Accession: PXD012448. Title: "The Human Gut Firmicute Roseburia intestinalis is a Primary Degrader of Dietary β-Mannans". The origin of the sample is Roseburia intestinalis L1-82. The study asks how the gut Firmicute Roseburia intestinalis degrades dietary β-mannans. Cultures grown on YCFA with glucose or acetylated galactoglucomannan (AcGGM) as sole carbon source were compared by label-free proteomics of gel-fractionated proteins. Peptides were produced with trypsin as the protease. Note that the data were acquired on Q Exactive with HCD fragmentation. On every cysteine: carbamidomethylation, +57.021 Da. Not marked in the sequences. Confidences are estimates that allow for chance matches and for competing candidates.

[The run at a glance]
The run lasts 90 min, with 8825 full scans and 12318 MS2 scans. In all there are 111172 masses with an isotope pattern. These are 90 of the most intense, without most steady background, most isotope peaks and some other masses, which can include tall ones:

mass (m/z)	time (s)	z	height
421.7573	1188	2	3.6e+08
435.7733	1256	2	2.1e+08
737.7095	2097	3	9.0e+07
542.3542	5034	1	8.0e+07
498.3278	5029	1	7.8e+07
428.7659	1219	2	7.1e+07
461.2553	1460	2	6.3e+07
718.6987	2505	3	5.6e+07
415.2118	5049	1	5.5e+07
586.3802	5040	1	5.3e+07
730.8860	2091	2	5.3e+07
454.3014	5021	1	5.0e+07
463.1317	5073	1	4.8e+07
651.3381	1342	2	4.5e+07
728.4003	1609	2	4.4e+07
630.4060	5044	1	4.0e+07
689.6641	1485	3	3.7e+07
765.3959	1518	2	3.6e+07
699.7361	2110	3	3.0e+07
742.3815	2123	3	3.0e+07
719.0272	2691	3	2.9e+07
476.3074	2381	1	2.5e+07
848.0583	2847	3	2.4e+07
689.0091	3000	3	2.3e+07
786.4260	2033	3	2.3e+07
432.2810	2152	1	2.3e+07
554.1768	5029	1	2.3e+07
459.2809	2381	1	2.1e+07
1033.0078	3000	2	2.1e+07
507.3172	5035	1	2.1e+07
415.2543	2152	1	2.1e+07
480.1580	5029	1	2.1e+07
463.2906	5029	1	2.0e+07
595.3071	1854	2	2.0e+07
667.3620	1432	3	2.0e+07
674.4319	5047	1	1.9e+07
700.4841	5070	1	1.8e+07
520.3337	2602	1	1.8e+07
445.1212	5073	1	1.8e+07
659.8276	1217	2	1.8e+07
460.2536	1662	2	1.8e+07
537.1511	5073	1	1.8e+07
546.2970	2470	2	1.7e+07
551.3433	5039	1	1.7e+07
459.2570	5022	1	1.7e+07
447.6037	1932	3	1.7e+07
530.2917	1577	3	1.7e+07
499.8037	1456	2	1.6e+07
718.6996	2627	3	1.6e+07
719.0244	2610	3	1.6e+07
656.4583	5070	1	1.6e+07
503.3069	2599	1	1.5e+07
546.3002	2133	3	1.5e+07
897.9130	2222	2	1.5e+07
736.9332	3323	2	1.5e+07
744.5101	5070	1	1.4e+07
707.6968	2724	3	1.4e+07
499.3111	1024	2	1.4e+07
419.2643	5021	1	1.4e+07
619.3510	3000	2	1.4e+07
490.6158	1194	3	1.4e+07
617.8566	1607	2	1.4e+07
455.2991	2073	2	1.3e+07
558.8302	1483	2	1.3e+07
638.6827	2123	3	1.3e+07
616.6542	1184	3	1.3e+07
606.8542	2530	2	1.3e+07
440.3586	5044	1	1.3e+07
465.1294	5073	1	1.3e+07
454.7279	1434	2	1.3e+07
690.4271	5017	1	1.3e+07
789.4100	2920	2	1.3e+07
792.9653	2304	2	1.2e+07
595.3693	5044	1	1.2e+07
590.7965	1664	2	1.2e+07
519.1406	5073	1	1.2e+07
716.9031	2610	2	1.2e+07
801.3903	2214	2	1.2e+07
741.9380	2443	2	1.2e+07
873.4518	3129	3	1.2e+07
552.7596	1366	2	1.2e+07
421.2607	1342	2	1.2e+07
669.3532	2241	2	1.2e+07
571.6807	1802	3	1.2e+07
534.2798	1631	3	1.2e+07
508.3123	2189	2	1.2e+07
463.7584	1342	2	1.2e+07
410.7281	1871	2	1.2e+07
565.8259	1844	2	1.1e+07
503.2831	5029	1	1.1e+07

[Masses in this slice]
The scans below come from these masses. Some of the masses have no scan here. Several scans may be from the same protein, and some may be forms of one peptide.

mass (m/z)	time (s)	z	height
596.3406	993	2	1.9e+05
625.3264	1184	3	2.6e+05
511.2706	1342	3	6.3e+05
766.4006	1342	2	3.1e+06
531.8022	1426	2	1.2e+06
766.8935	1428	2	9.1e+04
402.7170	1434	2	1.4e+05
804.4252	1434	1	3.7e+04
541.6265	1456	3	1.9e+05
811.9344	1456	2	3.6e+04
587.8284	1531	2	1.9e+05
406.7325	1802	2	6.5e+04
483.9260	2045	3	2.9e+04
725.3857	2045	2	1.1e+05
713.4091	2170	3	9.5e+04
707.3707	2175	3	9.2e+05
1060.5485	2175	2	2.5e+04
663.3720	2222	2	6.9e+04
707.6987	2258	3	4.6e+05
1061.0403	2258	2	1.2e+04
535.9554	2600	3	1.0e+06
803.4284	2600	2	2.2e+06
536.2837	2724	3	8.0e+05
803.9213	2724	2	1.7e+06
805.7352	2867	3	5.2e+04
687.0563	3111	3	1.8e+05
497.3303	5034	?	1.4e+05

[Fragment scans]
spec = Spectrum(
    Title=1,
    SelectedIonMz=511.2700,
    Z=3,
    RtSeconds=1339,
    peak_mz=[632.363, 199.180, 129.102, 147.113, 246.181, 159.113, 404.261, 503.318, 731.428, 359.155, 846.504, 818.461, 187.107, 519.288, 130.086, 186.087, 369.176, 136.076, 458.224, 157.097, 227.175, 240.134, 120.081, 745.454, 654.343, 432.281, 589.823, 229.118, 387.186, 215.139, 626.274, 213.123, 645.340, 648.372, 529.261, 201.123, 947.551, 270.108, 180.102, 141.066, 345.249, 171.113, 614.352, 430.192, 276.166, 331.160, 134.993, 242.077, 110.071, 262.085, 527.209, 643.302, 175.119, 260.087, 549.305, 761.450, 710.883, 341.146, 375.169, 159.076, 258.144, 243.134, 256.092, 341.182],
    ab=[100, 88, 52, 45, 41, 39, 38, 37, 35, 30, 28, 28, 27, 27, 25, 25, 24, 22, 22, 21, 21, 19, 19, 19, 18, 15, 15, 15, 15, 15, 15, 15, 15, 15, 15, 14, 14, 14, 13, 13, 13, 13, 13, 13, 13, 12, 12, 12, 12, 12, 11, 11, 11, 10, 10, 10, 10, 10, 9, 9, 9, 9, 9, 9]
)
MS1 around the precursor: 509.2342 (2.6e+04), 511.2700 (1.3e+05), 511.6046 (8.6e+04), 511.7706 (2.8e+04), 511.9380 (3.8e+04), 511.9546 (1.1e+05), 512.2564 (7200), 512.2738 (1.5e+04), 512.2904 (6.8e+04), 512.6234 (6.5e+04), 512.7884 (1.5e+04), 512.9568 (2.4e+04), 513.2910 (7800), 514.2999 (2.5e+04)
Potential peptides:
* VGSDVANASVEASVVK (0.99)
Protein: Large ribosomal subunit protein bL21 (rplU, C7G7S9)
Annotated peaks: [(129.102, "a2"), (130.086, "y1-NH3"), (147.113, "y1"), (157.097, "b2"), (240.134, "int. ASV-H2O"), (242.077, "int. GSD-H2O"), (246.181, "y2"), (258.144, "int. ASV"), (260.087, "int. GSD"), (331.160, "a4"), (341.146, "b4-H2O"), (345.249, "y3"), (359.155, "b4"), (387.186, "int. ASVE"), (432.281, "y4"), (458.224, "b5"), (503.318, "y5"), (529.261, "b6"), (614.352, "y6-H2O"), (626.274, "b7-NH3"), (632.363, "y6"), (643.302, "b7"), (731.428, "y7"), (818.461, "y8")]
Probable co-eluting peptide: LLEGSSTTLLDTRK (3+), giving b2 227.175, y3 404.261, y4 519.288, y6 745.454, y7 846.504, y8 947.551

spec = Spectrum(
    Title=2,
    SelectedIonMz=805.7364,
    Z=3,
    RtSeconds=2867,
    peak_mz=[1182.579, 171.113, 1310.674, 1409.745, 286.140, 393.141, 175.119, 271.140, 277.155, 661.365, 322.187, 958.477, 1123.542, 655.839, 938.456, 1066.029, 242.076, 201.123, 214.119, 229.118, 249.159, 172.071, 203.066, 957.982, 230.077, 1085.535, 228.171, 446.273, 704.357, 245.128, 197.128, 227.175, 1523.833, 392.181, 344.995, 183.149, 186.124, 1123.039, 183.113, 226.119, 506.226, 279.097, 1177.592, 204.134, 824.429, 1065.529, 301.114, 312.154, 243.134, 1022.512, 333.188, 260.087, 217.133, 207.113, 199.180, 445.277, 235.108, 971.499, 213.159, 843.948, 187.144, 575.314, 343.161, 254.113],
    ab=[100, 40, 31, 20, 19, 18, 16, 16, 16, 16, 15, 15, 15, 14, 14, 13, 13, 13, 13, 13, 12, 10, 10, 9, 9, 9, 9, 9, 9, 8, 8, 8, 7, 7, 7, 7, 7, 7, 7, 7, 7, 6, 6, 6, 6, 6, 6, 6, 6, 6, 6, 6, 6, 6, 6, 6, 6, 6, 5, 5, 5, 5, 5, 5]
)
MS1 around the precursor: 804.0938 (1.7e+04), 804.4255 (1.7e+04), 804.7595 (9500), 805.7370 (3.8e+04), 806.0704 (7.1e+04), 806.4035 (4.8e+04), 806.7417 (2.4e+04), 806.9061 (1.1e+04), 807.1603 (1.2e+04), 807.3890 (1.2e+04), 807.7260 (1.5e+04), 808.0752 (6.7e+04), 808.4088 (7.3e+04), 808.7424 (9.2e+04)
Potential peptides:
* GLDSGANDYLVKPFSFEELSAR (0.99)
Protein: Stage 0 sporulation protein A homolog (copR, C7GDW0)
Annotated peaks: [(171.113, "b2"), (175.119, "y1"), (183.113, "int. LS-H2O"), (201.123, "int. LS"), (203.066, "int. DS"), (207.113, "int. FS-CO"), (213.159, "int. LV"), (217.133, "int. PF-CO"), (228.171, "int. VK"), (229.118, "int. LD"), (230.077, "int. ND"), (235.108, "int. FS"), (242.076, "int. DSG-H2O"), (243.134, "int. EL"), (245.128, "int. PF"), (249.159, "int. YL-CO"), (260.087, "int. DSG"), (277.155, "int. YL"), (279.097, "int. DY"), (286.140, "b3"), (301.114, "int. AND"), (333.188, "y3"), (392.181, "int. DYL"), (393.141, "int. NDY"), (446.273, "y4"), (506.226, "int. NDYL"), (575.314, "y5"), (655.839, "y11(2+)"), (704.357, "y6"), (938.456, "y8"), (957.982, "y16(2+)"), (958.477, "y16(2+) iso1"), (1065.529, "y19(2+)"), (1066.029, "y19(2+) iso1"), (1085.535, "y9"), (1123.039, "y20(2+)"), (1123.542, "y20(2+) iso1"), (1182.579, "y10"), (1310.674, "y11"), (1409.745, "y12")]

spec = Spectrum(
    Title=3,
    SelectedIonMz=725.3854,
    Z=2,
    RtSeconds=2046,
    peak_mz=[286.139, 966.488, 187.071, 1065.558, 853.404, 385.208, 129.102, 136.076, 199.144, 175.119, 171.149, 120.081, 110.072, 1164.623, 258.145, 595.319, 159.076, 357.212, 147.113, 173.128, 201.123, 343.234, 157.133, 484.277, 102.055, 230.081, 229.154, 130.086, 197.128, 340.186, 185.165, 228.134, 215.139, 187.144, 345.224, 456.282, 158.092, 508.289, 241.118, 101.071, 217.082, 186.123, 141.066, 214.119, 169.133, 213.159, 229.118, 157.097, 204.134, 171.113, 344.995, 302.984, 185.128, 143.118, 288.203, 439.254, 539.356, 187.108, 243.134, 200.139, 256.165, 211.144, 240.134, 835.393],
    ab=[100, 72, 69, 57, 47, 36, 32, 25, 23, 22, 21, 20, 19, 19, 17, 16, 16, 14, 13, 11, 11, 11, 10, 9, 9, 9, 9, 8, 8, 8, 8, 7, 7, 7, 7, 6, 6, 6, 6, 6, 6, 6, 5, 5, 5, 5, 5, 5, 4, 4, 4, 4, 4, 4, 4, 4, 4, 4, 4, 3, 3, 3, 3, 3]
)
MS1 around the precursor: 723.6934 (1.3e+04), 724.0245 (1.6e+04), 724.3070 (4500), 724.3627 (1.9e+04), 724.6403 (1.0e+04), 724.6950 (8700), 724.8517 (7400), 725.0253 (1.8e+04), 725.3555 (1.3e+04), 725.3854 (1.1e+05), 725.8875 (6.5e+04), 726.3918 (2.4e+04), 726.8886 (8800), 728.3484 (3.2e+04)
Potential peptides:
* GEVVVIEESYGIR (0.99)
Protein: Flagellar motor switch protein FliN (fliN, C7GBU7)
Annotated peaks: [(102.055, "imm. E"), (136.076, "imm. Y"), (143.118, "int. GI-CO"), (158.092, "y1-NH3"), (159.076, "a2"), (171.113, "int. GI"), (171.149, "int. VV-CO"), (175.119, "y1"), (185.165, "int. VI-CO"), (187.071, "b2"), (199.144, "int. VV"), (201.123, "int. EV-CO"), (213.159, "int. VI"), (215.139, "int. IE-CO"), (217.082, "int. ES"), (229.118, "int. EV"), (243.134, "int. IE"), (258.145, "a3"), (286.139, "b3"), (288.203, "y2"), (345.224, "y3"), (357.212, "a4"), (385.208, "b4"), (456.282, "a5"), (484.277, "b5"), (508.289, "y4"), (595.319, "y5"), (835.393, "y7-H2O"), (853.404, "y7"), (966.488, "y8"), (1065.558, "y9"), (1164.623, "y10")]

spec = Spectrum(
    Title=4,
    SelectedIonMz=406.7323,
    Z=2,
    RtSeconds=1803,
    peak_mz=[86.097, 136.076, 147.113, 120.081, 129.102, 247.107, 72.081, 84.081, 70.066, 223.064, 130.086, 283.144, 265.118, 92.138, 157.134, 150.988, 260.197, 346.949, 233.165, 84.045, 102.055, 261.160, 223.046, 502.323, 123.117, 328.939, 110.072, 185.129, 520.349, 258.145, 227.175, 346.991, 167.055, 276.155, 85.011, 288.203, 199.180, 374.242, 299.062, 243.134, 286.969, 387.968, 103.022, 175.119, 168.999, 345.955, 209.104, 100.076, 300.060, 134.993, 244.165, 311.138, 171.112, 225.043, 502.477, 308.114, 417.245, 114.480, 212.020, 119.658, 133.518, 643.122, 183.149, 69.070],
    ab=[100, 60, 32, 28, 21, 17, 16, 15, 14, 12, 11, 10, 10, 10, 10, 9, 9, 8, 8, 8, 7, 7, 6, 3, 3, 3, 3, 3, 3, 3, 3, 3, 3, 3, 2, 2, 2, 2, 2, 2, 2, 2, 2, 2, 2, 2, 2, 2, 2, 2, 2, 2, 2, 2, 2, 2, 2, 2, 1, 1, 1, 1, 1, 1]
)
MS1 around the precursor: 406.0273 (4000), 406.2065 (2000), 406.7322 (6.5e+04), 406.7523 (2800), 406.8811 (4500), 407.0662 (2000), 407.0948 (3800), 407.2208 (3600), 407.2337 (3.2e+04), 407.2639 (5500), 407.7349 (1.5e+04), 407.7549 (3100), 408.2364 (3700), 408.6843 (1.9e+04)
Potential peptides: no reliable match

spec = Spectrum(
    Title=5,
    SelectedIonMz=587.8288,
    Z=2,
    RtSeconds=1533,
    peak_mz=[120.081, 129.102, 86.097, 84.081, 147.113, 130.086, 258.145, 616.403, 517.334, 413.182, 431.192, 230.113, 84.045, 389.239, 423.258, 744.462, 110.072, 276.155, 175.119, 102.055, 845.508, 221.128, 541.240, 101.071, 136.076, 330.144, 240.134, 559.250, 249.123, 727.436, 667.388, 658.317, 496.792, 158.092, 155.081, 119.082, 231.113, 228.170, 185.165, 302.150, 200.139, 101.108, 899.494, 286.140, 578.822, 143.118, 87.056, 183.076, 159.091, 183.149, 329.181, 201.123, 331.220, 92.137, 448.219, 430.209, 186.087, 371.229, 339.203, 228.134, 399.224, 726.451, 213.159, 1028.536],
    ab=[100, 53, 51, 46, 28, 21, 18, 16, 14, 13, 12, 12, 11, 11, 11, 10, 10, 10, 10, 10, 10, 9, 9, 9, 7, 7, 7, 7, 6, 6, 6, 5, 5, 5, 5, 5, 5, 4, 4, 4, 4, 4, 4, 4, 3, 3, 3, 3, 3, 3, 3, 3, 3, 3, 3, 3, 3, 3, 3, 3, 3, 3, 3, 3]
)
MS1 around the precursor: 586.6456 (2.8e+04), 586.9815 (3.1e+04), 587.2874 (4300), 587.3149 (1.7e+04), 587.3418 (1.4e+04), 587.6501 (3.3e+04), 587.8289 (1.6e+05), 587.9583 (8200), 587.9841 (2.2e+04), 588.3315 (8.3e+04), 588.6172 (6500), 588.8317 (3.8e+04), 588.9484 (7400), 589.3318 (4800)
Potential peptides:
* [Gln->pyro-Glu]-QAFTQVKIEK (0.99)
Protein: Large ribosomal subunit protein bL21 (rplU, C7G7S9)
Annotated peaks: [(84.045, "a1"), (84.081, "imm. K-NH3"), (86.097, "imm. L/I"), (101.071, "imm. Q"), (101.108, "imm. K"), (102.055, "imm. E"), (120.081, "imm. F"), (129.102, "y1-H2O"), (130.086, "y1-NH3"), (147.113, "y1"), (155.081, "a2"), (183.076, "b2"), (200.139, "int. QV-CO"), (221.128, "int. FT-CO"), (228.134, "int. QV"), (228.170, "int. VK"), (230.113, "int. TQ"), (231.113, "int. FT-H2O"), (249.123, "int. FT"), (258.145, "y2-H2O"), (276.155, "y2"), (302.150, "a3"), (329.181, "int. TQV"), (330.144, "b3"), (371.229, "y3-H2O"), (389.239, "y3"), (413.182, "b4-H2O"), (423.258, "y7(2+)"), (431.192, "b4"), (448.219, "int. AFTQ"), (496.792, "y8(2+)"), (517.334, "y4"), (541.240, "b5-H2O"), (559.250, "b5"), (578.822, "parent-H2O(2+)"), (616.403, "y5"), (658.317, "b6"), (726.451, "y6-H2O"), (727.436, "y6-NH3"), (744.462, "y6"), (845.508, "y7"), (899.494, "b8"), (1028.536, "b9")]

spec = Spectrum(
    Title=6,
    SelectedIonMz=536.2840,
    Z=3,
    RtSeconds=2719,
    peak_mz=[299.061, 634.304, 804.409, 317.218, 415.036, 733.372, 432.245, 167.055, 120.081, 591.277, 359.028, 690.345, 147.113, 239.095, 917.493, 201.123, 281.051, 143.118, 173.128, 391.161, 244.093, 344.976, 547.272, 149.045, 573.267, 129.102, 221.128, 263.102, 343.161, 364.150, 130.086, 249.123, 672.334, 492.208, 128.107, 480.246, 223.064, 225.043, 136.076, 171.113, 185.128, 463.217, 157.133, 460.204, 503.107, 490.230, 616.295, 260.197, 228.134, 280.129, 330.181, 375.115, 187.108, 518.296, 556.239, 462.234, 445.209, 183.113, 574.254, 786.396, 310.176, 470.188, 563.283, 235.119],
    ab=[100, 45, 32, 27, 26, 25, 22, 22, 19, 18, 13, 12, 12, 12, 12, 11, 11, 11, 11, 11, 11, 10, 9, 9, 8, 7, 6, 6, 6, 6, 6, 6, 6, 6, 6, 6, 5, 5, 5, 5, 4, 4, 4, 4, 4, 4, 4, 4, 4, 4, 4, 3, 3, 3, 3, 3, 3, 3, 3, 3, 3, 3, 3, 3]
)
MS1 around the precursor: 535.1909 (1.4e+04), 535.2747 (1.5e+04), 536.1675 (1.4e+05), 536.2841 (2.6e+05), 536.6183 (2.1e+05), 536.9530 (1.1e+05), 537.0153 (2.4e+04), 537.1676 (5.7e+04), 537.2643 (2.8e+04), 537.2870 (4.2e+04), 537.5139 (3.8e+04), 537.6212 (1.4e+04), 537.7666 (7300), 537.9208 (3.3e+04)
Potential peptides:
* VTFDQVLAVSDN[Deamidated]GIK (0.99)
Protein: Large ribosomal subunit protein bL21 (rplU, C7G7S9)
Annotated peaks: [(120.081, "imm. F"), (129.102, "y1-H2O"), (130.086, "y1-NH3"), (143.118, "int. AV-CO"), (147.113, "y1"), (157.133, "int. LA-CO"), (171.113, "int. AV"), (173.128, "a2"), (183.113, "b2-H2O"), (185.128, "int. LA"), (187.108, "int. VS"), (201.123, "b2"), (221.128, "int. TF-CO"), (228.134, "int. QV"), (244.093, "int. DQ"), (249.123, "int. TF"), (260.197, "y2"), (263.102, "int. FD"), (317.218, "y3"), (330.181, "b3-H2O"), (343.161, "int. DQV"), (364.150, "int. TFD"), (375.115, "int. SDN[Deamidated]G"), (391.161, "int. FDQ"), (432.245, "y4"), (445.209, "b4-H2O"), (463.217, "b4"), (490.230, "int. FDQV"), (492.208, "int. TFDQ"), (547.272, "y5"), (563.283, "a5"), (573.267, "b5-H2O"), (574.254, "b5-NH3"), (591.277, "b5"), (616.295, "y6-H2O"), (634.304, "y6"), (672.334, "b6-H2O"), (690.345, "b6"), (733.372, "y7"), (786.396, "b7-NH3"), (804.409, "y8"), (917.493, "y9")]

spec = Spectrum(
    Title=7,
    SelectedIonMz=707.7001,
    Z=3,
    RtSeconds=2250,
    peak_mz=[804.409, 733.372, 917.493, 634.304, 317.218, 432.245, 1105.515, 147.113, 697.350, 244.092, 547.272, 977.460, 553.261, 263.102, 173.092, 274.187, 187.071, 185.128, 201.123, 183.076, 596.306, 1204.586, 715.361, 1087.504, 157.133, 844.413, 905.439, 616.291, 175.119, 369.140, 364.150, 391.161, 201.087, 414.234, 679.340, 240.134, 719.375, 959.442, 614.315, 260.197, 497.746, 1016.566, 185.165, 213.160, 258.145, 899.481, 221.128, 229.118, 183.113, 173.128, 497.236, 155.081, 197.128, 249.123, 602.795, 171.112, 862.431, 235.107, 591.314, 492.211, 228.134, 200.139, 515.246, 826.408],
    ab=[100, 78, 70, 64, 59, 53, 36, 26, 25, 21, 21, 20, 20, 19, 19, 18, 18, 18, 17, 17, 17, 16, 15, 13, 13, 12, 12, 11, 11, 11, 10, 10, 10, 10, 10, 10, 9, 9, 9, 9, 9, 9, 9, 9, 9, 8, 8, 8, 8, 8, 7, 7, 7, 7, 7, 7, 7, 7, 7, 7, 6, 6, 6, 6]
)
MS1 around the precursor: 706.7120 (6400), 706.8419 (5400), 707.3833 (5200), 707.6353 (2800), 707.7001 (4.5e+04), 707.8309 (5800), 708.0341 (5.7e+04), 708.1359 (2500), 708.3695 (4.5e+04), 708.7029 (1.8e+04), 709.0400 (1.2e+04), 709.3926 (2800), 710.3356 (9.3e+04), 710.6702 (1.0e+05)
Against scan 6, the neutral mass is about 514.25 Da heavier. The peaks in common include scan 6's y2, y3, y4, y5, y6, y7, y8 and y9. Moved by the same mass: that scan's b2 to 715.361 (b7 here), b4 to 977.460 (b9 here), b5 to 1105.515 (b10 here), b6 to 1204.586 (b11 here).
Potential peptides:
* EAGEKVTFDQVLAVSDN[Deamidated]GIK (0.99)
Protein: Large ribosomal subunit protein bL21 (rplU, C7G7S9)
Annotated peaks: [(147.113, "y1"), (157.133, "int. LA-CO"), (171.112, "int. AV"), (173.092, "a2"), (173.128, "int. VT-CO"), (183.076, "b2-H2O"), (183.113, "int. VT-H2O"), (185.128, "int. LA"), (185.165, "int. VL-CO"), (187.071, "int. GE"), (200.139, "int. QV-CO"), (201.087, "b2"), (201.123, "int. VT"), (213.160, "int. VL"), (228.134, "int. QV"), (235.107, "int. FD-CO"), (240.134, "int. EK-H2O"), (244.092, "int. DQ"), (249.123, "b5-H2O(2+)"), (258.145, "int. EK"), (260.197, "y2"), (263.102, "int. FD"), (317.218, "y3"), (364.150, "int. TFD"), (369.140, "b4-H2O"), (391.161, "int. FDQ"), (414.234, "y4-H2O"), (432.245, "y4"), (492.211, "int. TFDQ"), (497.236, "b5-H2O"), (515.246, "b5"), (547.272, "y5"), (553.261, "b10(2+)"), (596.306, "b6-H2O"), (602.795, "b11(2+)"), (614.315, "b6"), (616.291, "y6-H2O"), (634.304, "y6"), (697.350, "b7-H2O"), (715.361, "b7"), (733.372, "y7"), (804.409, "y8"), (844.413, "b8-H2O"), (862.431, "b8"), (899.481, "y9-H2O"), (917.493, "y9"), (959.442, "b9-H2O"), (977.460, "b9"), (1016.566, "y10"), (1087.504, "b10-H2O"), (1105.515, "b10"), (1204.586, "b11")]

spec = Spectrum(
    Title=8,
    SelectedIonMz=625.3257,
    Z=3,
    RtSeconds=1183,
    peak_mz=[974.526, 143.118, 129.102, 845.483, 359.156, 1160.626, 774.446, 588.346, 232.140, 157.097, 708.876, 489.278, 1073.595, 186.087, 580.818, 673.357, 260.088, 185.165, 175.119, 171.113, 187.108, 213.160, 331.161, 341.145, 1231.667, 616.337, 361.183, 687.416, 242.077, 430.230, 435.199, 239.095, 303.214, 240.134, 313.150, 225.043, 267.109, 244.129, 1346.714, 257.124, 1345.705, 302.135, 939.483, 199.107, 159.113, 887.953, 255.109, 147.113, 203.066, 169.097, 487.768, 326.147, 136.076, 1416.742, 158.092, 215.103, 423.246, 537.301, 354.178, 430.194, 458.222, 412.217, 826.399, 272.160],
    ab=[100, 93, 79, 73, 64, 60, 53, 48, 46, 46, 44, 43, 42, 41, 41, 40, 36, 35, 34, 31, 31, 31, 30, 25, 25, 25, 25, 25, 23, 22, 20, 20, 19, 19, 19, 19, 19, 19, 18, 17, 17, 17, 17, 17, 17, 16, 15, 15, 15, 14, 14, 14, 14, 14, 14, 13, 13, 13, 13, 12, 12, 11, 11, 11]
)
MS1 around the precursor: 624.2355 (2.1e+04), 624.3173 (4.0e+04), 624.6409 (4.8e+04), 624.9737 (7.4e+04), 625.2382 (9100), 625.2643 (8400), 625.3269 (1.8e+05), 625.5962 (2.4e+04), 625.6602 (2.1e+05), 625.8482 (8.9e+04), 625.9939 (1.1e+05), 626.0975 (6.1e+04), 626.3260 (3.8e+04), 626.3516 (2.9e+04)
Compared with scan 1, the neutral mass is about 342.17 Da heavier. The peaks in common include scan 1's b2, b4 and b5. Moved by the same mass: that scan's y1 to 489.278 (y4 here), y2 to 588.346 (y5 here), y3 to 687.416 (y6 here), y4 to 774.446 (y7 here), y5 to 845.483 (y8 here).
Potential peptides:
* VGSDVANASVEASVVKEGR (0.99)
Protein: Large ribosomal subunit protein bL21 (rplU, C7G7S9)
Annotated peaks: [(129.102, "a2"), (143.118, "int. VA-CO"), (157.097, "b2"), (158.092, "y1-NH3"), (159.113, "int. SV-CO"), (169.097, "int. SV-H2O"), (171.113, "int. VA"), (175.119, "y1"), (186.087, "int. AN"), (187.108, "int. SV"), (203.066, "int. SD"), (215.103, "int. DV"), (232.140, "y2"), (242.077, "int. GSD-H2O"), (244.129, "b3"), (257.124, "int. ANA"), (260.088, "int. GSD"), (302.135, "int. SDV"), (331.161, "a4"), (341.145, "b4-H2O"), (359.156, "b4"), (361.183, "y3"), (423.246, "y8(2+)"), (430.230, "a5"), (458.222, "b5"), (487.768, "y9(2+)"), (489.278, "y4"), (537.301, "y10(2+)"), (580.818, "y11(2+)"), (588.346, "y5"), (616.337, "y12(2+)"), (673.357, "y13(2+)"), (687.416, "y6"), (708.876, "y14(2+)"), (774.446, "y7"), (845.483, "y8"), (887.953, "y18(2+)"), (974.526, "y9"), (1073.595, "y10"), (1160.626, "y11"), (1231.667, "y12"), (1345.705, "y13"), (1346.714, "y13 iso1"), (1416.742, "y14")]

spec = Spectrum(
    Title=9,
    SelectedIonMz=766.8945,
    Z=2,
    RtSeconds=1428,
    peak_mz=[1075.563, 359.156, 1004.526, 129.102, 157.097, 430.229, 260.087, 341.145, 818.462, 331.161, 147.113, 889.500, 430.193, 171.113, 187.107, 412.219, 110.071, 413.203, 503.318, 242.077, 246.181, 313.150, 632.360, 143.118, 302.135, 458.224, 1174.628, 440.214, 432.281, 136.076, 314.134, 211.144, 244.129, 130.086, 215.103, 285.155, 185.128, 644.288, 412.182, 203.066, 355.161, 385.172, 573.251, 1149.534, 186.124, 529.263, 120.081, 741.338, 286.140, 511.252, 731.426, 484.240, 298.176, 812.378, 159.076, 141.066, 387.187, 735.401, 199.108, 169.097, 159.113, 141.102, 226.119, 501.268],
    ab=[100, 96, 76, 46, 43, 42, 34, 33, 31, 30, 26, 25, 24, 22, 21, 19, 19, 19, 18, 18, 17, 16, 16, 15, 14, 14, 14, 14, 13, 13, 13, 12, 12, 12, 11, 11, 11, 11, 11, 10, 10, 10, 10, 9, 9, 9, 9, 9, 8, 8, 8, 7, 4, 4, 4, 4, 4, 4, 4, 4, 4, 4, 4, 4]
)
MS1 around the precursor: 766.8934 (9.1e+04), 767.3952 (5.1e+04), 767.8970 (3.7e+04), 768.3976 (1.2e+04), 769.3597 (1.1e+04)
Against scan 1, this peptide measures about 0.99 Da heavier. The peaks in common include scan 1's b6, y1, y2, y4, y5, y6, y7 and y8. Shifted by that mass: that scan's b7 to 644.288.
Potential peptides:
* VGSDVAN[Deamidated]ASVEASVVK (0.99)
Protein: Large ribosomal subunit protein bL21 (rplU, C7G7S9)
Annotated peaks: [(129.102, "a2"), (130.086, "y1-NH3"), (141.066, "int. AS-H2O"), (143.118, "int. VA-CO"), (147.113, "y1"), (157.097, "b2"), (159.076, "int. AS"), (159.113, "int. SV-CO"), (169.097, "int. SV-H2O"), (171.113, "int. VA"), (187.107, "int. SV"), (203.066, "int. SD"), (215.103, "int. DV"), (226.119, "b3-H2O"), (242.077, "int. GSD-H2O"), (244.129, "b3"), (246.181, "y2"), (260.087, "int. GSD"), (286.140, "int. DVA"), (302.135, "int. SDV"), (331.161, "a4"), (341.145, "b4-H2O"), (359.156, "b4"), (387.187, "int. ASVE"), (430.229, "a5"), (432.281, "y4"), (440.214, "b5-H2O"), (458.224, "b5"), (501.268, "a6"), (503.318, "y5"), (511.252, "b6-H2O"), (529.263, "b6"), (632.360, "y6"), (644.288, "b7"), (731.426, "y7"), (818.462, "y8"), (889.500, "y9"), (1004.526, "y10"), (1075.563, "y11"), (1174.628, "y12")]

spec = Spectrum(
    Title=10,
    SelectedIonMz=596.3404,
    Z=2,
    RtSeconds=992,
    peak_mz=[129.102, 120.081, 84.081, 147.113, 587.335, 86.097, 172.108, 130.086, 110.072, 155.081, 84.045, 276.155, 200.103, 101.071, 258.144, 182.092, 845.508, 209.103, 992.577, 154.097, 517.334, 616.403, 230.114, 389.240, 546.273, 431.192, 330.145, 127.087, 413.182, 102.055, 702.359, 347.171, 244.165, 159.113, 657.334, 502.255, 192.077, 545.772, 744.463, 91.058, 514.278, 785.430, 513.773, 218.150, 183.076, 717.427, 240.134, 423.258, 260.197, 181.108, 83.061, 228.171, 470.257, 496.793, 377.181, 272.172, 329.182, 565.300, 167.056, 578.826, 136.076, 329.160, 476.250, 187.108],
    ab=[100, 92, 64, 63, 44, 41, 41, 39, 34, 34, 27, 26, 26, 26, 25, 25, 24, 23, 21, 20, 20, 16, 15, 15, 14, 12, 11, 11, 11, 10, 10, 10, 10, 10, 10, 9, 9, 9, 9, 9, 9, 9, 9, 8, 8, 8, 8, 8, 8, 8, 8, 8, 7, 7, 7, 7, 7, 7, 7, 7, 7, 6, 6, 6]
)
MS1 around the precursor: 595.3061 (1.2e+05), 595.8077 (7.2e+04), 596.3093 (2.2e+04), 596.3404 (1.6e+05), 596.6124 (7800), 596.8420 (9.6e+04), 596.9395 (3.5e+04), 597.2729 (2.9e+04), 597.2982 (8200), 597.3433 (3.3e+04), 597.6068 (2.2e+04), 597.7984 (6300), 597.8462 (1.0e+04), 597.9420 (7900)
Compared with scan 5, this peptide measures about 17.02 Da heavier. Recurring here: scan 5's y2, y3, y4, y5, y6, y7, y7(2+) and y8(2+). Shifted by that mass: scan 5's b2 to 200.103, b3 to 347.171.
Potential peptides:
* QAFTQVKIEK (0.99)
Protein: Large ribosomal subunit protein bL21 (rplU, C7G7S9)
Annotated peaks: [(84.045, "imm. E-H2O"), (84.081, "imm. K-NH3"), (86.097, "imm. L/I"), (101.071, "a1"), (102.055, "imm. E"), (120.081, "imm. F"), (129.102, "y1-H2O"), (130.086, "y1-NH3"), (147.113, "y1"), (172.108, "a2"), (182.092, "b2-H2O"), (183.076, "b2-NH3"), (200.103, "b2"), (228.171, "int. VK"), (230.114, "int. TQ"), (258.144, "y2-H2O"), (276.155, "y2"), (329.160, "b3-H2O"), (329.182, "int. TQV"), (330.145, "b3-NH3"), (347.171, "b3"), (377.181, "int. FTQ"), (389.240, "y3"), (423.258, "y7(2+)"), (431.192, "b4-NH3"), (476.250, "int. FTQV"), (496.793, "y8(2+)"), (514.278, "b9-H2O(2+)"), (517.334, "y4"), (587.335, "parent-H2O(2+)"), (616.403, "y5"), (657.334, "b6-H2O"), (744.463, "y6"), (785.430, "b7-H2O"), (845.508, "y7"), (992.577, "y8")]

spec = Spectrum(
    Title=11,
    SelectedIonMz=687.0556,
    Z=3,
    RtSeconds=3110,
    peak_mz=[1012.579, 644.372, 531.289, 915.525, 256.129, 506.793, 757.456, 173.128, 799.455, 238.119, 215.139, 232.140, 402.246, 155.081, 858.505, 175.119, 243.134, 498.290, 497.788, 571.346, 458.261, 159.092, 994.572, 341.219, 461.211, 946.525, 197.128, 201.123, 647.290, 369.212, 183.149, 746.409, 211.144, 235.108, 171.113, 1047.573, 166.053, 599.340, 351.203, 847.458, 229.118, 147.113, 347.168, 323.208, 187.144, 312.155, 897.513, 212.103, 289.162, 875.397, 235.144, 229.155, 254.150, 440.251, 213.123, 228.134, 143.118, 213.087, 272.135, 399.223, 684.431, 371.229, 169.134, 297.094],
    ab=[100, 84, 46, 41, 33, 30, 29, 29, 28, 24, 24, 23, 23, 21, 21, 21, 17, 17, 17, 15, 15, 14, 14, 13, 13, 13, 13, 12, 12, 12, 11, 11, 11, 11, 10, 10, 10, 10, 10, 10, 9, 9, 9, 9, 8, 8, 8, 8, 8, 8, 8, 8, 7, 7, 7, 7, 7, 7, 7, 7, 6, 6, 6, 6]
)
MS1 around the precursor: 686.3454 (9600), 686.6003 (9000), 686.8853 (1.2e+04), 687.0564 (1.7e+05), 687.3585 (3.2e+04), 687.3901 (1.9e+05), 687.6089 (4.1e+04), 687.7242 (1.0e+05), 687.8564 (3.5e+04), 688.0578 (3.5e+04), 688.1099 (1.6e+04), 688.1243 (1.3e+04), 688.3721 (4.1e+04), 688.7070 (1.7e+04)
Potential peptides:
* SIKEILDFTPGTIIELNR (0.99)
Protein: Flagellar motor switch protein FliN (fliN, C7GBU7)
Annotated peaks: [(155.081, "int. PG"), (173.128, "a2"), (175.119, "y1"), (187.144, "int. TI-CO"), (197.128, "int. TI-H2O"), (201.123, "b2"), (215.139, "int. TI"), (228.134, "int. LN"), (229.118, "int. LD"), (238.119, "int. TPG-H2O"), (243.134, "int. EI"), (256.129, "int. TPG"), (272.135, "y2-NH3"), (289.162, "y2"), (369.212, "int. PGTI"), (371.229, "int. IKE"), (402.246, "y3"), (440.251, "b4-H2O"), (458.261, "b4"), (497.788, "y9-H2O(2+)"), (498.290, "y9-H2O(2+) iso1"), (506.793, "y9(2+)"), (531.289, "y4"), (571.346, "b5"), (644.372, "y5"), (684.431, "b6"), (757.456, "y6"), (799.455, "b7"), (858.505, "y7"), (897.513, "y8-H2O"), (915.525, "y8"), (946.525, "b8"), (994.572, "y9-H2O"), (1012.579, "y9"), (1047.573, "b9")]

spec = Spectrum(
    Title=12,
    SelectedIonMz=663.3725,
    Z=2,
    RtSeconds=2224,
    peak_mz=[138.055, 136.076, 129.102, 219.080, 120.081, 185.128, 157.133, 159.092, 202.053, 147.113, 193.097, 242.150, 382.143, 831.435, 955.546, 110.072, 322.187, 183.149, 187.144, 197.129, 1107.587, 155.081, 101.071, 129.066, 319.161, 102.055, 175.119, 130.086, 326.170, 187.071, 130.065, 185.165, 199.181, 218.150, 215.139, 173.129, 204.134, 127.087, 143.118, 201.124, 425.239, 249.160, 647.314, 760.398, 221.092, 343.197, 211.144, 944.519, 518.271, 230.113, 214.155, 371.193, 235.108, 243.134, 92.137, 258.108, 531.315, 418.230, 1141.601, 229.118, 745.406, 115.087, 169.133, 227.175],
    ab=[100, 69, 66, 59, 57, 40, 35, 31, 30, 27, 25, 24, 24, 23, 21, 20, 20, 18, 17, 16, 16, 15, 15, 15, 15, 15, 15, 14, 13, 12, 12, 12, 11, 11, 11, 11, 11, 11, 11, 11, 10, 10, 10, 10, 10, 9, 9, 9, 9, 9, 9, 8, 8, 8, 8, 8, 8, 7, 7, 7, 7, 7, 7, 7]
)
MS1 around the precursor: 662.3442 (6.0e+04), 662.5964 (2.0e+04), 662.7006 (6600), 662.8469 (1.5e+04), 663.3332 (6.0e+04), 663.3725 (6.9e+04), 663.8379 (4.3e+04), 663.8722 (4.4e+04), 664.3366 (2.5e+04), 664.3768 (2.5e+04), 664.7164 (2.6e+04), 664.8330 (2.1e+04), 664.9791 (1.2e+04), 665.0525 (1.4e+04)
Potential peptides:
* IAGEPIDVLVN[Deamidated]GK (0.99)
Protein: Flagellar motor switch protein FliN (fliN, C7GBU7)
Annotated peaks: [(102.055, "imm. E"), (129.102, "y1-H2O"), (130.086, "y1-NH3"), (147.113, "y1"), (157.133, "a2"), (185.128, "b2"), (204.134, "y2"), (214.155, "a3"), (242.150, "b3"), (319.161, "y3"), (343.197, "a4"), (371.193, "b4"), (418.230, "y4"), (531.315, "y5"), (745.406, "y7"), (955.546, "y9"), (1141.601, "y11")]

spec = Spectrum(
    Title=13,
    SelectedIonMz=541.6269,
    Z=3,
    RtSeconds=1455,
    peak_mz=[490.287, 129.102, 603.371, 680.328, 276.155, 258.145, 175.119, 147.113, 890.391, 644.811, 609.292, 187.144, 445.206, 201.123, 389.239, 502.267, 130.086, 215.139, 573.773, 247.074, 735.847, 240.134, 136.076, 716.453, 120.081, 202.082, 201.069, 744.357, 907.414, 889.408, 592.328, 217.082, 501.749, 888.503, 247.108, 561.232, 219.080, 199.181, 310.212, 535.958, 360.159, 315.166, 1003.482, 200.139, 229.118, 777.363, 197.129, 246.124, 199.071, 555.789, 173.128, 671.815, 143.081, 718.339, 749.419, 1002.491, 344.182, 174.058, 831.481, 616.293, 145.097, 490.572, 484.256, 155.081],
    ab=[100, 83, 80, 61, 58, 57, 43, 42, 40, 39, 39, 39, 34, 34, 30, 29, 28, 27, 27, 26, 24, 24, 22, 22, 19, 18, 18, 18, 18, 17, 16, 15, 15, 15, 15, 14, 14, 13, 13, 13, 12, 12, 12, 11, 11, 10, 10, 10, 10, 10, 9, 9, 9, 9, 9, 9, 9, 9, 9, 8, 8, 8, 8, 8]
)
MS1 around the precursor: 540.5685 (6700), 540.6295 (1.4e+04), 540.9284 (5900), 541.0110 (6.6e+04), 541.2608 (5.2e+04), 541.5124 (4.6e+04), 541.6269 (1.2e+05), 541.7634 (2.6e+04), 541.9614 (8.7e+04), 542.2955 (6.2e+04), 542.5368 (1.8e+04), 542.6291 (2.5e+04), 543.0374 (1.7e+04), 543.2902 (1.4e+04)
Potential peptides:
* QYKVSEGDIITIEK (0.99)
Protein: Large ribosomal subunit protein bL21 (rplU, C7G7S9)
Annotated peaks: [(129.102, "y1-H2O"), (130.086, "y1-NH3"), (136.076, "imm. Y"), (147.113, "y1"), (187.144, "int. IT-CO"), (197.129, "int. IT-H2O"), (199.071, "int. SE-H2O"), (201.123, "int. DI-CO"), (215.139, "int. IT"), (217.082, "int. SE"), (229.118, "int. DI"), (258.145, "y2-H2O"), (276.155, "y2"), (344.182, "int. TIE"), (389.239, "y3"), (445.206, "b8-H2O(2+)"), (490.287, "y4"), (501.749, "b9-H2O(2+)"), (502.267, "b4-NH3"), (603.371, "y5"), (716.453, "y6"), (718.339, "b6-NH3"), (831.481, "y7"), (888.503, "y8"), (889.408, "b8-H2O"), (890.391, "b8-NH3"), (907.414, "b8"), (1002.491, "b9-H2O")]

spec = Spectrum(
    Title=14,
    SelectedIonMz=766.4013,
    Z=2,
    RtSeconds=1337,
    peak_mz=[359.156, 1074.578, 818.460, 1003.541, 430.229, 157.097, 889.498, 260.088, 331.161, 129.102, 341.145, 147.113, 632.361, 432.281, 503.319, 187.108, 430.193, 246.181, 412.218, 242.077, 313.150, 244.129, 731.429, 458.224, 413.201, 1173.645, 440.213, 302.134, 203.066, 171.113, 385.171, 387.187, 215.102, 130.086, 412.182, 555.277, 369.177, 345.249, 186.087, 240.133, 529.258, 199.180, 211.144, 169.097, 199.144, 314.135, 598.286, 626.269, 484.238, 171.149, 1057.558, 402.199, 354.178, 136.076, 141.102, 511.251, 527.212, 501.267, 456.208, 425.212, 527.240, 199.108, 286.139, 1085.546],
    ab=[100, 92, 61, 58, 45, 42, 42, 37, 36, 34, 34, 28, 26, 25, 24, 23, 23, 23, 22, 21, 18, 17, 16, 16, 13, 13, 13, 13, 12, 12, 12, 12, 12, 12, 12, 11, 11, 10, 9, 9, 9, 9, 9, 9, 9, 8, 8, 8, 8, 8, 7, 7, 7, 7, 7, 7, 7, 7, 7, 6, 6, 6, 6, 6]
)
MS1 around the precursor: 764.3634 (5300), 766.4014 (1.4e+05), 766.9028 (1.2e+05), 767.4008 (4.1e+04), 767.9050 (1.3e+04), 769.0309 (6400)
Same neutral mass as scan 1, at another charge and at about the same time. The peaks in common include that scan's y1, y2, y3, y4, y5, y6, y7 and y8.
Potential peptides:
* VGSDVANASVEASVVK (0.99)
Protein: Large ribosomal subunit protein bL21 (rplU, C7G7S9)
Annotated peaks: [(129.102, "a2"), (130.086, "y1-NH3"), (147.113, "y1"), (157.097, "b2"), (169.097, "int. SV-H2O"), (171.113, "int. VA"), (171.149, "int. VV-CO"), (186.087, "int. AN"), (187.108, "int. SV"), (199.144, "int. VV"), (203.066, "int. SD"), (215.102, "int. DV"), (242.077, "int. GSD-H2O"), (244.129, "b3"), (246.181, "y2"), (260.088, "int. GSD"), (286.139, "int. DVA"), (302.134, "int. SDV"), (331.161, "a4"), (341.145, "b4-H2O"), (345.249, "y3"), (359.156, "b4"), (387.187, "int. ASVE"), (430.229, "a5"), (432.281, "y4"), (440.213, "b5-H2O"), (458.224, "b5"), (501.267, "a6"), (503.319, "y5"), (511.251, "b6-H2O"), (529.258, "b6"), (632.361, "y6"), (731.429, "y7"), (818.460, "y8"), (889.498, "y9"), (1003.541, "y10"), (1057.558, "y11-NH3"), (1074.578, "y11"), (1173.645, "y12")]

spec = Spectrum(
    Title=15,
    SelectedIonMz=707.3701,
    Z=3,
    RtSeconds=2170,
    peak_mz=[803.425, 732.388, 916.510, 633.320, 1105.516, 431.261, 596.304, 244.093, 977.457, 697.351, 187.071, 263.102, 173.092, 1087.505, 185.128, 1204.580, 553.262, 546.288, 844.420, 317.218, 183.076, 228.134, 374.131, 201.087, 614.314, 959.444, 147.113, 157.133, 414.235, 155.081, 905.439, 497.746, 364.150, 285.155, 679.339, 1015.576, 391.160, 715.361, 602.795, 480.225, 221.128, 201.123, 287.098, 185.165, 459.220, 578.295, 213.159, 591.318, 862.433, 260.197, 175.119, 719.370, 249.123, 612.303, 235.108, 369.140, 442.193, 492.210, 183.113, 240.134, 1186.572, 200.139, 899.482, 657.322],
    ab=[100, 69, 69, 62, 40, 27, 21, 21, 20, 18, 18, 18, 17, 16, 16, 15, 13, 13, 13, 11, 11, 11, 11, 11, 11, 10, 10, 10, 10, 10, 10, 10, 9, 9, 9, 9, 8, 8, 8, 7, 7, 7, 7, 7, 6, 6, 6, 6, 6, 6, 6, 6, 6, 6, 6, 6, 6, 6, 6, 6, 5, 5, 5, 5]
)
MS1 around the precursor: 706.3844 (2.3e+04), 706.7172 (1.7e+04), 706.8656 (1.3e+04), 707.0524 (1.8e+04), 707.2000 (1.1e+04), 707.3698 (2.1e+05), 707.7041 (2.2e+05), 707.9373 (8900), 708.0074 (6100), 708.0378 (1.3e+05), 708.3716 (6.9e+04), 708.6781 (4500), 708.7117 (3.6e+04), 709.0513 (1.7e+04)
Against scan 7, the neutral mass is about 0.99 Da lighter. Recurring here: that scan's b9, b10, b10(2+), b11, b11(2+), y1, y2 and y3. Shifted by that mass: scan 7's y4 to 431.261, y5 to 546.288, y6 to 633.320, y7 to 732.388, y8 to 803.425.
Potential peptides:
* EAGEKVTFDQVLAVSDNGIK (0.99)
Protein: Large ribosomal subunit protein bL21 (rplU, C7G7S9)
Annotated peaks: [(147.113, "y1"), (157.133, "int. LA-CO"), (173.092, "a2"), (183.076, "b2-H2O"), (183.113, "int. VT-H2O"), (185.128, "int. LA"), (185.165, "int. VL-CO"), (187.071, "int. GE"), (200.139, "int. QV-CO"), (201.087, "b2"), (201.123, "int. VT"), (213.159, "int. VL"), (228.134, "int. QV"), (235.108, "int. FD-CO"), (244.093, "int. DQ"), (249.123, "b5-H2O(2+)"), (260.197, "y2"), (263.102, "int. FD"), (285.155, "int. NGI"), (287.098, "int. DNG"), (317.218, "y3"), (364.150, "int. TFD"), (369.140, "b4-H2O"), (374.131, "int. SDNG"), (391.160, "int. FDQ"), (414.235, "y4-NH3"), (431.261, "y4"), (480.225, "b9-H2O(2+)"), (492.210, "int. TFDQ"), (546.288, "y5"), (553.262, "b10(2+)"), (596.304, "b6-H2O"), (602.795, "b11(2+)"), (614.314, "b6"), (633.320, "y6"), (697.351, "b7-H2O"), (715.361, "b7"), (732.388, "y7"), (803.425, "y8"), (844.420, "b8-H2O"), (862.433, "b8"), (899.482, "y9-NH3"), (916.510, "y9"), (959.444, "b9-H2O"), (977.457, "b9"), (1015.576, "y10"), (1087.505, "b10-H2O"), (1105.516, "b10"), (1186.572, "b11-H2O"), (1204.580, "b11")]

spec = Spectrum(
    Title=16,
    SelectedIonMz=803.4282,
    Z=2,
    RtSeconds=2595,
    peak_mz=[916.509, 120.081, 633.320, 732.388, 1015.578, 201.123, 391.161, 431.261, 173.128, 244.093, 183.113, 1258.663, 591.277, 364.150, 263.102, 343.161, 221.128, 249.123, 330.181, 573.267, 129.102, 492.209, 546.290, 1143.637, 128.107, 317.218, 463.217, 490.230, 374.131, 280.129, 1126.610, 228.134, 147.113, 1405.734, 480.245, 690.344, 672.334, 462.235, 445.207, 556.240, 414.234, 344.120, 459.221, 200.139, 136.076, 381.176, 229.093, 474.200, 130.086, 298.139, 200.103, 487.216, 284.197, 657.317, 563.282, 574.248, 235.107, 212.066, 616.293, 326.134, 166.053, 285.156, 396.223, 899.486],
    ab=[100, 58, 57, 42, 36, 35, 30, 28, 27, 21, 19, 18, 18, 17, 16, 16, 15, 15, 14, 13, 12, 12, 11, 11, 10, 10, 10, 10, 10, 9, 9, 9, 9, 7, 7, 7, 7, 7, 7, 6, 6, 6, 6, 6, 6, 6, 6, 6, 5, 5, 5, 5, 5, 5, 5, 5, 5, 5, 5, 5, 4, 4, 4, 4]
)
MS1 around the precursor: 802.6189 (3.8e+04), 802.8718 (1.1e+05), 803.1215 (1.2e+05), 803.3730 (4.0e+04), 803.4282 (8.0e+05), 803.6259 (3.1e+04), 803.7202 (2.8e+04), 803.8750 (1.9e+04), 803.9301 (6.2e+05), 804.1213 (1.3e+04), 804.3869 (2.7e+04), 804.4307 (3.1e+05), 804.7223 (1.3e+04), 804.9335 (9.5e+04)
Compared with scan 6, the neutral mass is about 0.99 Da lighter. The peaks in common include scan 6's b2, b4, b5, b6, y1 and y3. Shifted by that mass: that scan's y4 to 431.261, y5 to 546.290, y6 to 633.320, y7 to 732.388, y9 to 916.509.
Potential peptides:
* VTFDQVLAVSDNGIK (0.99)
Protein: Large ribosomal subunit protein bL21 (rplU, C7G7S9)
Annotated peaks: [(120.081, "imm. F"), (129.102, "y1-H2O"), (130.086, "y1-NH3"), (147.113, "y1"), (173.128, "a2"), (183.113, "b2-H2O"), (200.139, "int. QV-CO"), (201.123, "b2"), (221.128, "int. TF-CO"), (228.134, "int. QV"), (235.107, "int. FD-CO"), (244.093, "int. DQ"), (249.123, "int. TF"), (263.102, "int. FD"), (284.197, "int. VLA"), (285.156, "int. NGI"), (317.218, "y3"), (330.181, "b3-H2O"), (343.161, "int. DQV"), (364.150, "int. TFD"), (374.131, "int. SDNG"), (391.161, "int. FDQ"), (414.234, "y4-NH3"), (431.261, "y4"), (445.207, "b4-H2O"), (463.217, "b4"), (490.230, "int. FDQV"), (492.209, "int. TFDQ"), (546.290, "y5"), (563.282, "a5"), (573.267, "b5-H2O"), (574.248, "b5-NH3"), (591.277, "b5"), (616.293, "y6-NH3"), (633.320, "y6"), (672.334, "b6-H2O"), (690.344, "b6"), (732.388, "y7"), (899.486, "y9-NH3"), (916.509, "y9"), (1015.578, "y10"), (1126.610, "y11-NH3"), (1143.637, "y11"), (1258.663, "y12"), (1405.734, "y13")]

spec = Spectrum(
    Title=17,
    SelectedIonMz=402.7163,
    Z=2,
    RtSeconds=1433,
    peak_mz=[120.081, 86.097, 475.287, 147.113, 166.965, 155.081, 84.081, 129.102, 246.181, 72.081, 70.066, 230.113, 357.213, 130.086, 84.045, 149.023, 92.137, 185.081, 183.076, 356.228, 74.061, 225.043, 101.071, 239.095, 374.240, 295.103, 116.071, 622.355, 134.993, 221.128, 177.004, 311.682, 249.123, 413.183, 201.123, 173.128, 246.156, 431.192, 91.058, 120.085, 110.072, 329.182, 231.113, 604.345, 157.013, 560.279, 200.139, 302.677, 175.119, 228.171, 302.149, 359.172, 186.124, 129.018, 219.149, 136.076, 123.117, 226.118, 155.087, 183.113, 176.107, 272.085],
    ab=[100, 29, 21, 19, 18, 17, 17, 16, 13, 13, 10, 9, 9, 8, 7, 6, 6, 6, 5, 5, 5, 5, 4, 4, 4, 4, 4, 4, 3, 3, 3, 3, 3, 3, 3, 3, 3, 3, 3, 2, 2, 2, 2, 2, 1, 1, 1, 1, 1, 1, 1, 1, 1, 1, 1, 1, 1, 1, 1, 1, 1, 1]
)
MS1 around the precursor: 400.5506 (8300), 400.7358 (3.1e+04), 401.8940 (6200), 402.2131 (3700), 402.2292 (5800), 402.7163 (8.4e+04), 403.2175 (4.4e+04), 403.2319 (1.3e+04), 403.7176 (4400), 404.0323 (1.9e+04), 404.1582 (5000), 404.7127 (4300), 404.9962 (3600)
Relative to scan 5, this peptide measures about 370.23 Da lighter. The peaks in common include scan 5's b2, b4 and y1. Moved by the same mass, divided by the ion's charge: scan 5's y5 to 246.181 (y2 here), y6 to 374.240 (y3 here), y7 to 475.287 (y4 here), y8(2+) to 311.682 (y5(2+) here).
Potential peptides:
* [Gln->pyro-Glu]-QAFTQVK (0.99)
Protein: Large ribosomal subunit protein bL21 (rplU, C7G7S9)
Annotated peaks: [(72.081, "imm. V"), (74.061, "imm. T"), (84.045, "a1"), (84.081, "imm. K-NH3"), (101.071, "imm. Q"), (120.081, "imm. F"), (129.102, "y1-H2O"), (130.086, "y1-NH3"), (147.113, "y1"), (155.081, "a2"), (183.076, "b2"), (221.128, "int. FT-CO"), (228.171, "y2-H2O"), (230.113, "int. TQ"), (231.113, "int. FT-H2O"), (246.181, "y2"), (249.123, "int. FT"), (302.149, "a3"), (302.677, "y5-H2O(2+)"), (311.682, "y5(2+)"), (329.182, "int. TQV"), (356.228, "y3-H2O"), (357.213, "y3-NH3"), (374.240, "y3"), (413.183, "b4-H2O"), (431.192, "b4"), (475.287, "y4"), (604.345, "y5-H2O"), (622.355, "y5")]

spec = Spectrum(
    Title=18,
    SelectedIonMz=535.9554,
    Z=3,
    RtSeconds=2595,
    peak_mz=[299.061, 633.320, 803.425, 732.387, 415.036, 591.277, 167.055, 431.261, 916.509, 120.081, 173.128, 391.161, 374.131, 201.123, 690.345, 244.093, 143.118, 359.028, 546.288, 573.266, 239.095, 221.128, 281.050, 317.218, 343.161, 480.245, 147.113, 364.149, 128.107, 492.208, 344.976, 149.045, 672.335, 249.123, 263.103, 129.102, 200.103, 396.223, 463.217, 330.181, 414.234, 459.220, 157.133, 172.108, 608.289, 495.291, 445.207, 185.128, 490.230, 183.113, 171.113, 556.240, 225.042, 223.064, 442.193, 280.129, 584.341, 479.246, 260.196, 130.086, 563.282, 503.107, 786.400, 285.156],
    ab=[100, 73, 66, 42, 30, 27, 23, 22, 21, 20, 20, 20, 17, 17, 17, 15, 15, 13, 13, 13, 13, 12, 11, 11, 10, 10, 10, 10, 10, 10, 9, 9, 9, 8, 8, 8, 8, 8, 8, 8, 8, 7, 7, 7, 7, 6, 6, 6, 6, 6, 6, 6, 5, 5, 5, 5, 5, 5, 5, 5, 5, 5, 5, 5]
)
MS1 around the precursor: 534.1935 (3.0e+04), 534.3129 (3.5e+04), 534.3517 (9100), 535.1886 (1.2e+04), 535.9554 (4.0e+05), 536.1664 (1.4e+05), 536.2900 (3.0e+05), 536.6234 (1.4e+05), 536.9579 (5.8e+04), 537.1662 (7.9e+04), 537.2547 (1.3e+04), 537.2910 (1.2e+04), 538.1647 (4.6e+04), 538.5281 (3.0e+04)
Same neutral mass as scan 16, in a different charge state and at about the same time. Recurring here: that scan's b6, y1, y3, y4, y5, y6, y7 and y9.
Potential peptides:
* VTFDQVLAVSDNGIK (0.99)
Protein: Large ribosomal subunit protein bL21 (rplU, C7G7S9)
Annotated peaks: [(120.081, "imm. F"), (129.102, "y1-H2O"), (130.086, "y1-NH3"), (143.118, "int. AV-CO"), (147.113, "y1"), (157.133, "int. LA-CO"), (171.113, "int. AV"), (173.128, "a2"), (183.113, "b2-H2O"), (185.128, "int. LA"), (201.123, "b2"), (221.128, "int. TF-CO"), (244.093, "int. DQ"), (249.123, "int. TF"), (260.196, "y2"), (263.103, "int. FD"), (285.156, "int. NGI"), (317.218, "y3"), (330.181, "b3-H2O"), (343.161, "int. DQV"), (364.149, "int. TFD"), (374.131, "int. SDNG"), (391.161, "int. FDQ"), (414.234, "y4-NH3"), (431.261, "y4"), (445.207, "b4-H2O"), (463.217, "b4"), (490.230, "int. FDQV"), (492.208, "int. TFDQ"), (546.288, "y5"), (563.282, "a5"), (573.266, "b5-H2O"), (591.277, "b5"), (633.320, "y6"), (672.335, "b6-H2O"), (690.345, "b6"), (732.387, "y7"), (786.400, "b7-NH3"), (803.425, "b7"), (916.509, "y9")]

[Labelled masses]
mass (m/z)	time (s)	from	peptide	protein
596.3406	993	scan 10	QAFTQVKIEK	rplU
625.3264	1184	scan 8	VGSDVANASVEASVVKEGR	rplU
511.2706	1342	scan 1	VGSDVANASVEASVVK	rplU
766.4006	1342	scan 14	VGSDVANASVEASVVK	rplU
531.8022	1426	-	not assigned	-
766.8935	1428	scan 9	VGSDVAN[Deamidated]ASVEASVVK	rplU
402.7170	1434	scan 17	[Gln->pyro-Glu]-QAFTQVK	rplU
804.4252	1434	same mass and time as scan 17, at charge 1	[Gln->pyro-Glu]-QAFTQVK	rplU
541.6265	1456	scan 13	QYKVSEGDIITIEK	rplU
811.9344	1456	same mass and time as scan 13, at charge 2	QYKVSEGDIITIEK	rplU
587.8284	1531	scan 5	[Gln->pyro-Glu]-QAFTQVKIEK	rplU
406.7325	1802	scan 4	not assigned	-
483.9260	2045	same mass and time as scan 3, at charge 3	GEVVVIEESYGIR	fliN
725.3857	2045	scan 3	GEVVVIEESYGIR	fliN
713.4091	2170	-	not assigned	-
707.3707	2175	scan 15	EAGEKVTFDQVLAVSDNGIK	rplU
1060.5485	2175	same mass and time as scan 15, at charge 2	EAGEKVTFDQVLAVSDNGIK	rplU
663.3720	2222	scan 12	IAGEPIDVLVN[Deamidated]GK	fliN
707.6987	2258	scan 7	EAGEKVTFDQVLAVSDN[Deamidated]GIK	rplU
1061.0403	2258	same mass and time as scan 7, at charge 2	EAGEKVTFDQVLAVSDN[Deamidated]GIK	rplU
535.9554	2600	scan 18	VTFDQVLAVSDNGIK	rplU
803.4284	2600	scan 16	VTFDQVLAVSDNGIK	rplU
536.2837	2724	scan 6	VTFDQVLAVSDN[Deamidated]GIK	rplU
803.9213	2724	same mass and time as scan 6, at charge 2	VTFDQVLAVSDN[Deamidated]GIK	rplU
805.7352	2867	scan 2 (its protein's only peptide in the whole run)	GLDSGANDYLVKPFSFEELSAR	copR (rests on one peptide)
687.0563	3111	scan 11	SIKEILDFTPGTIIELNR	fliN
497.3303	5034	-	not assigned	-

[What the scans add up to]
- Scans 1, 5, 6, 7, 8, 9, 10, 13, 14, 15, 16, 17 and 18: 7 peptides of Large ribosomal subunit protein bL21 (rplU, C7G7S9). These scans cover residues 11-24, 28-66 and 89-98 of its 101 residues.
- Scans 3, 11 and 12: 3 peptides of Flagellar motor switch protein FliN (fliN, C7GBU7). These scans cover residues 339-369 and 374-386 of its 392 residues.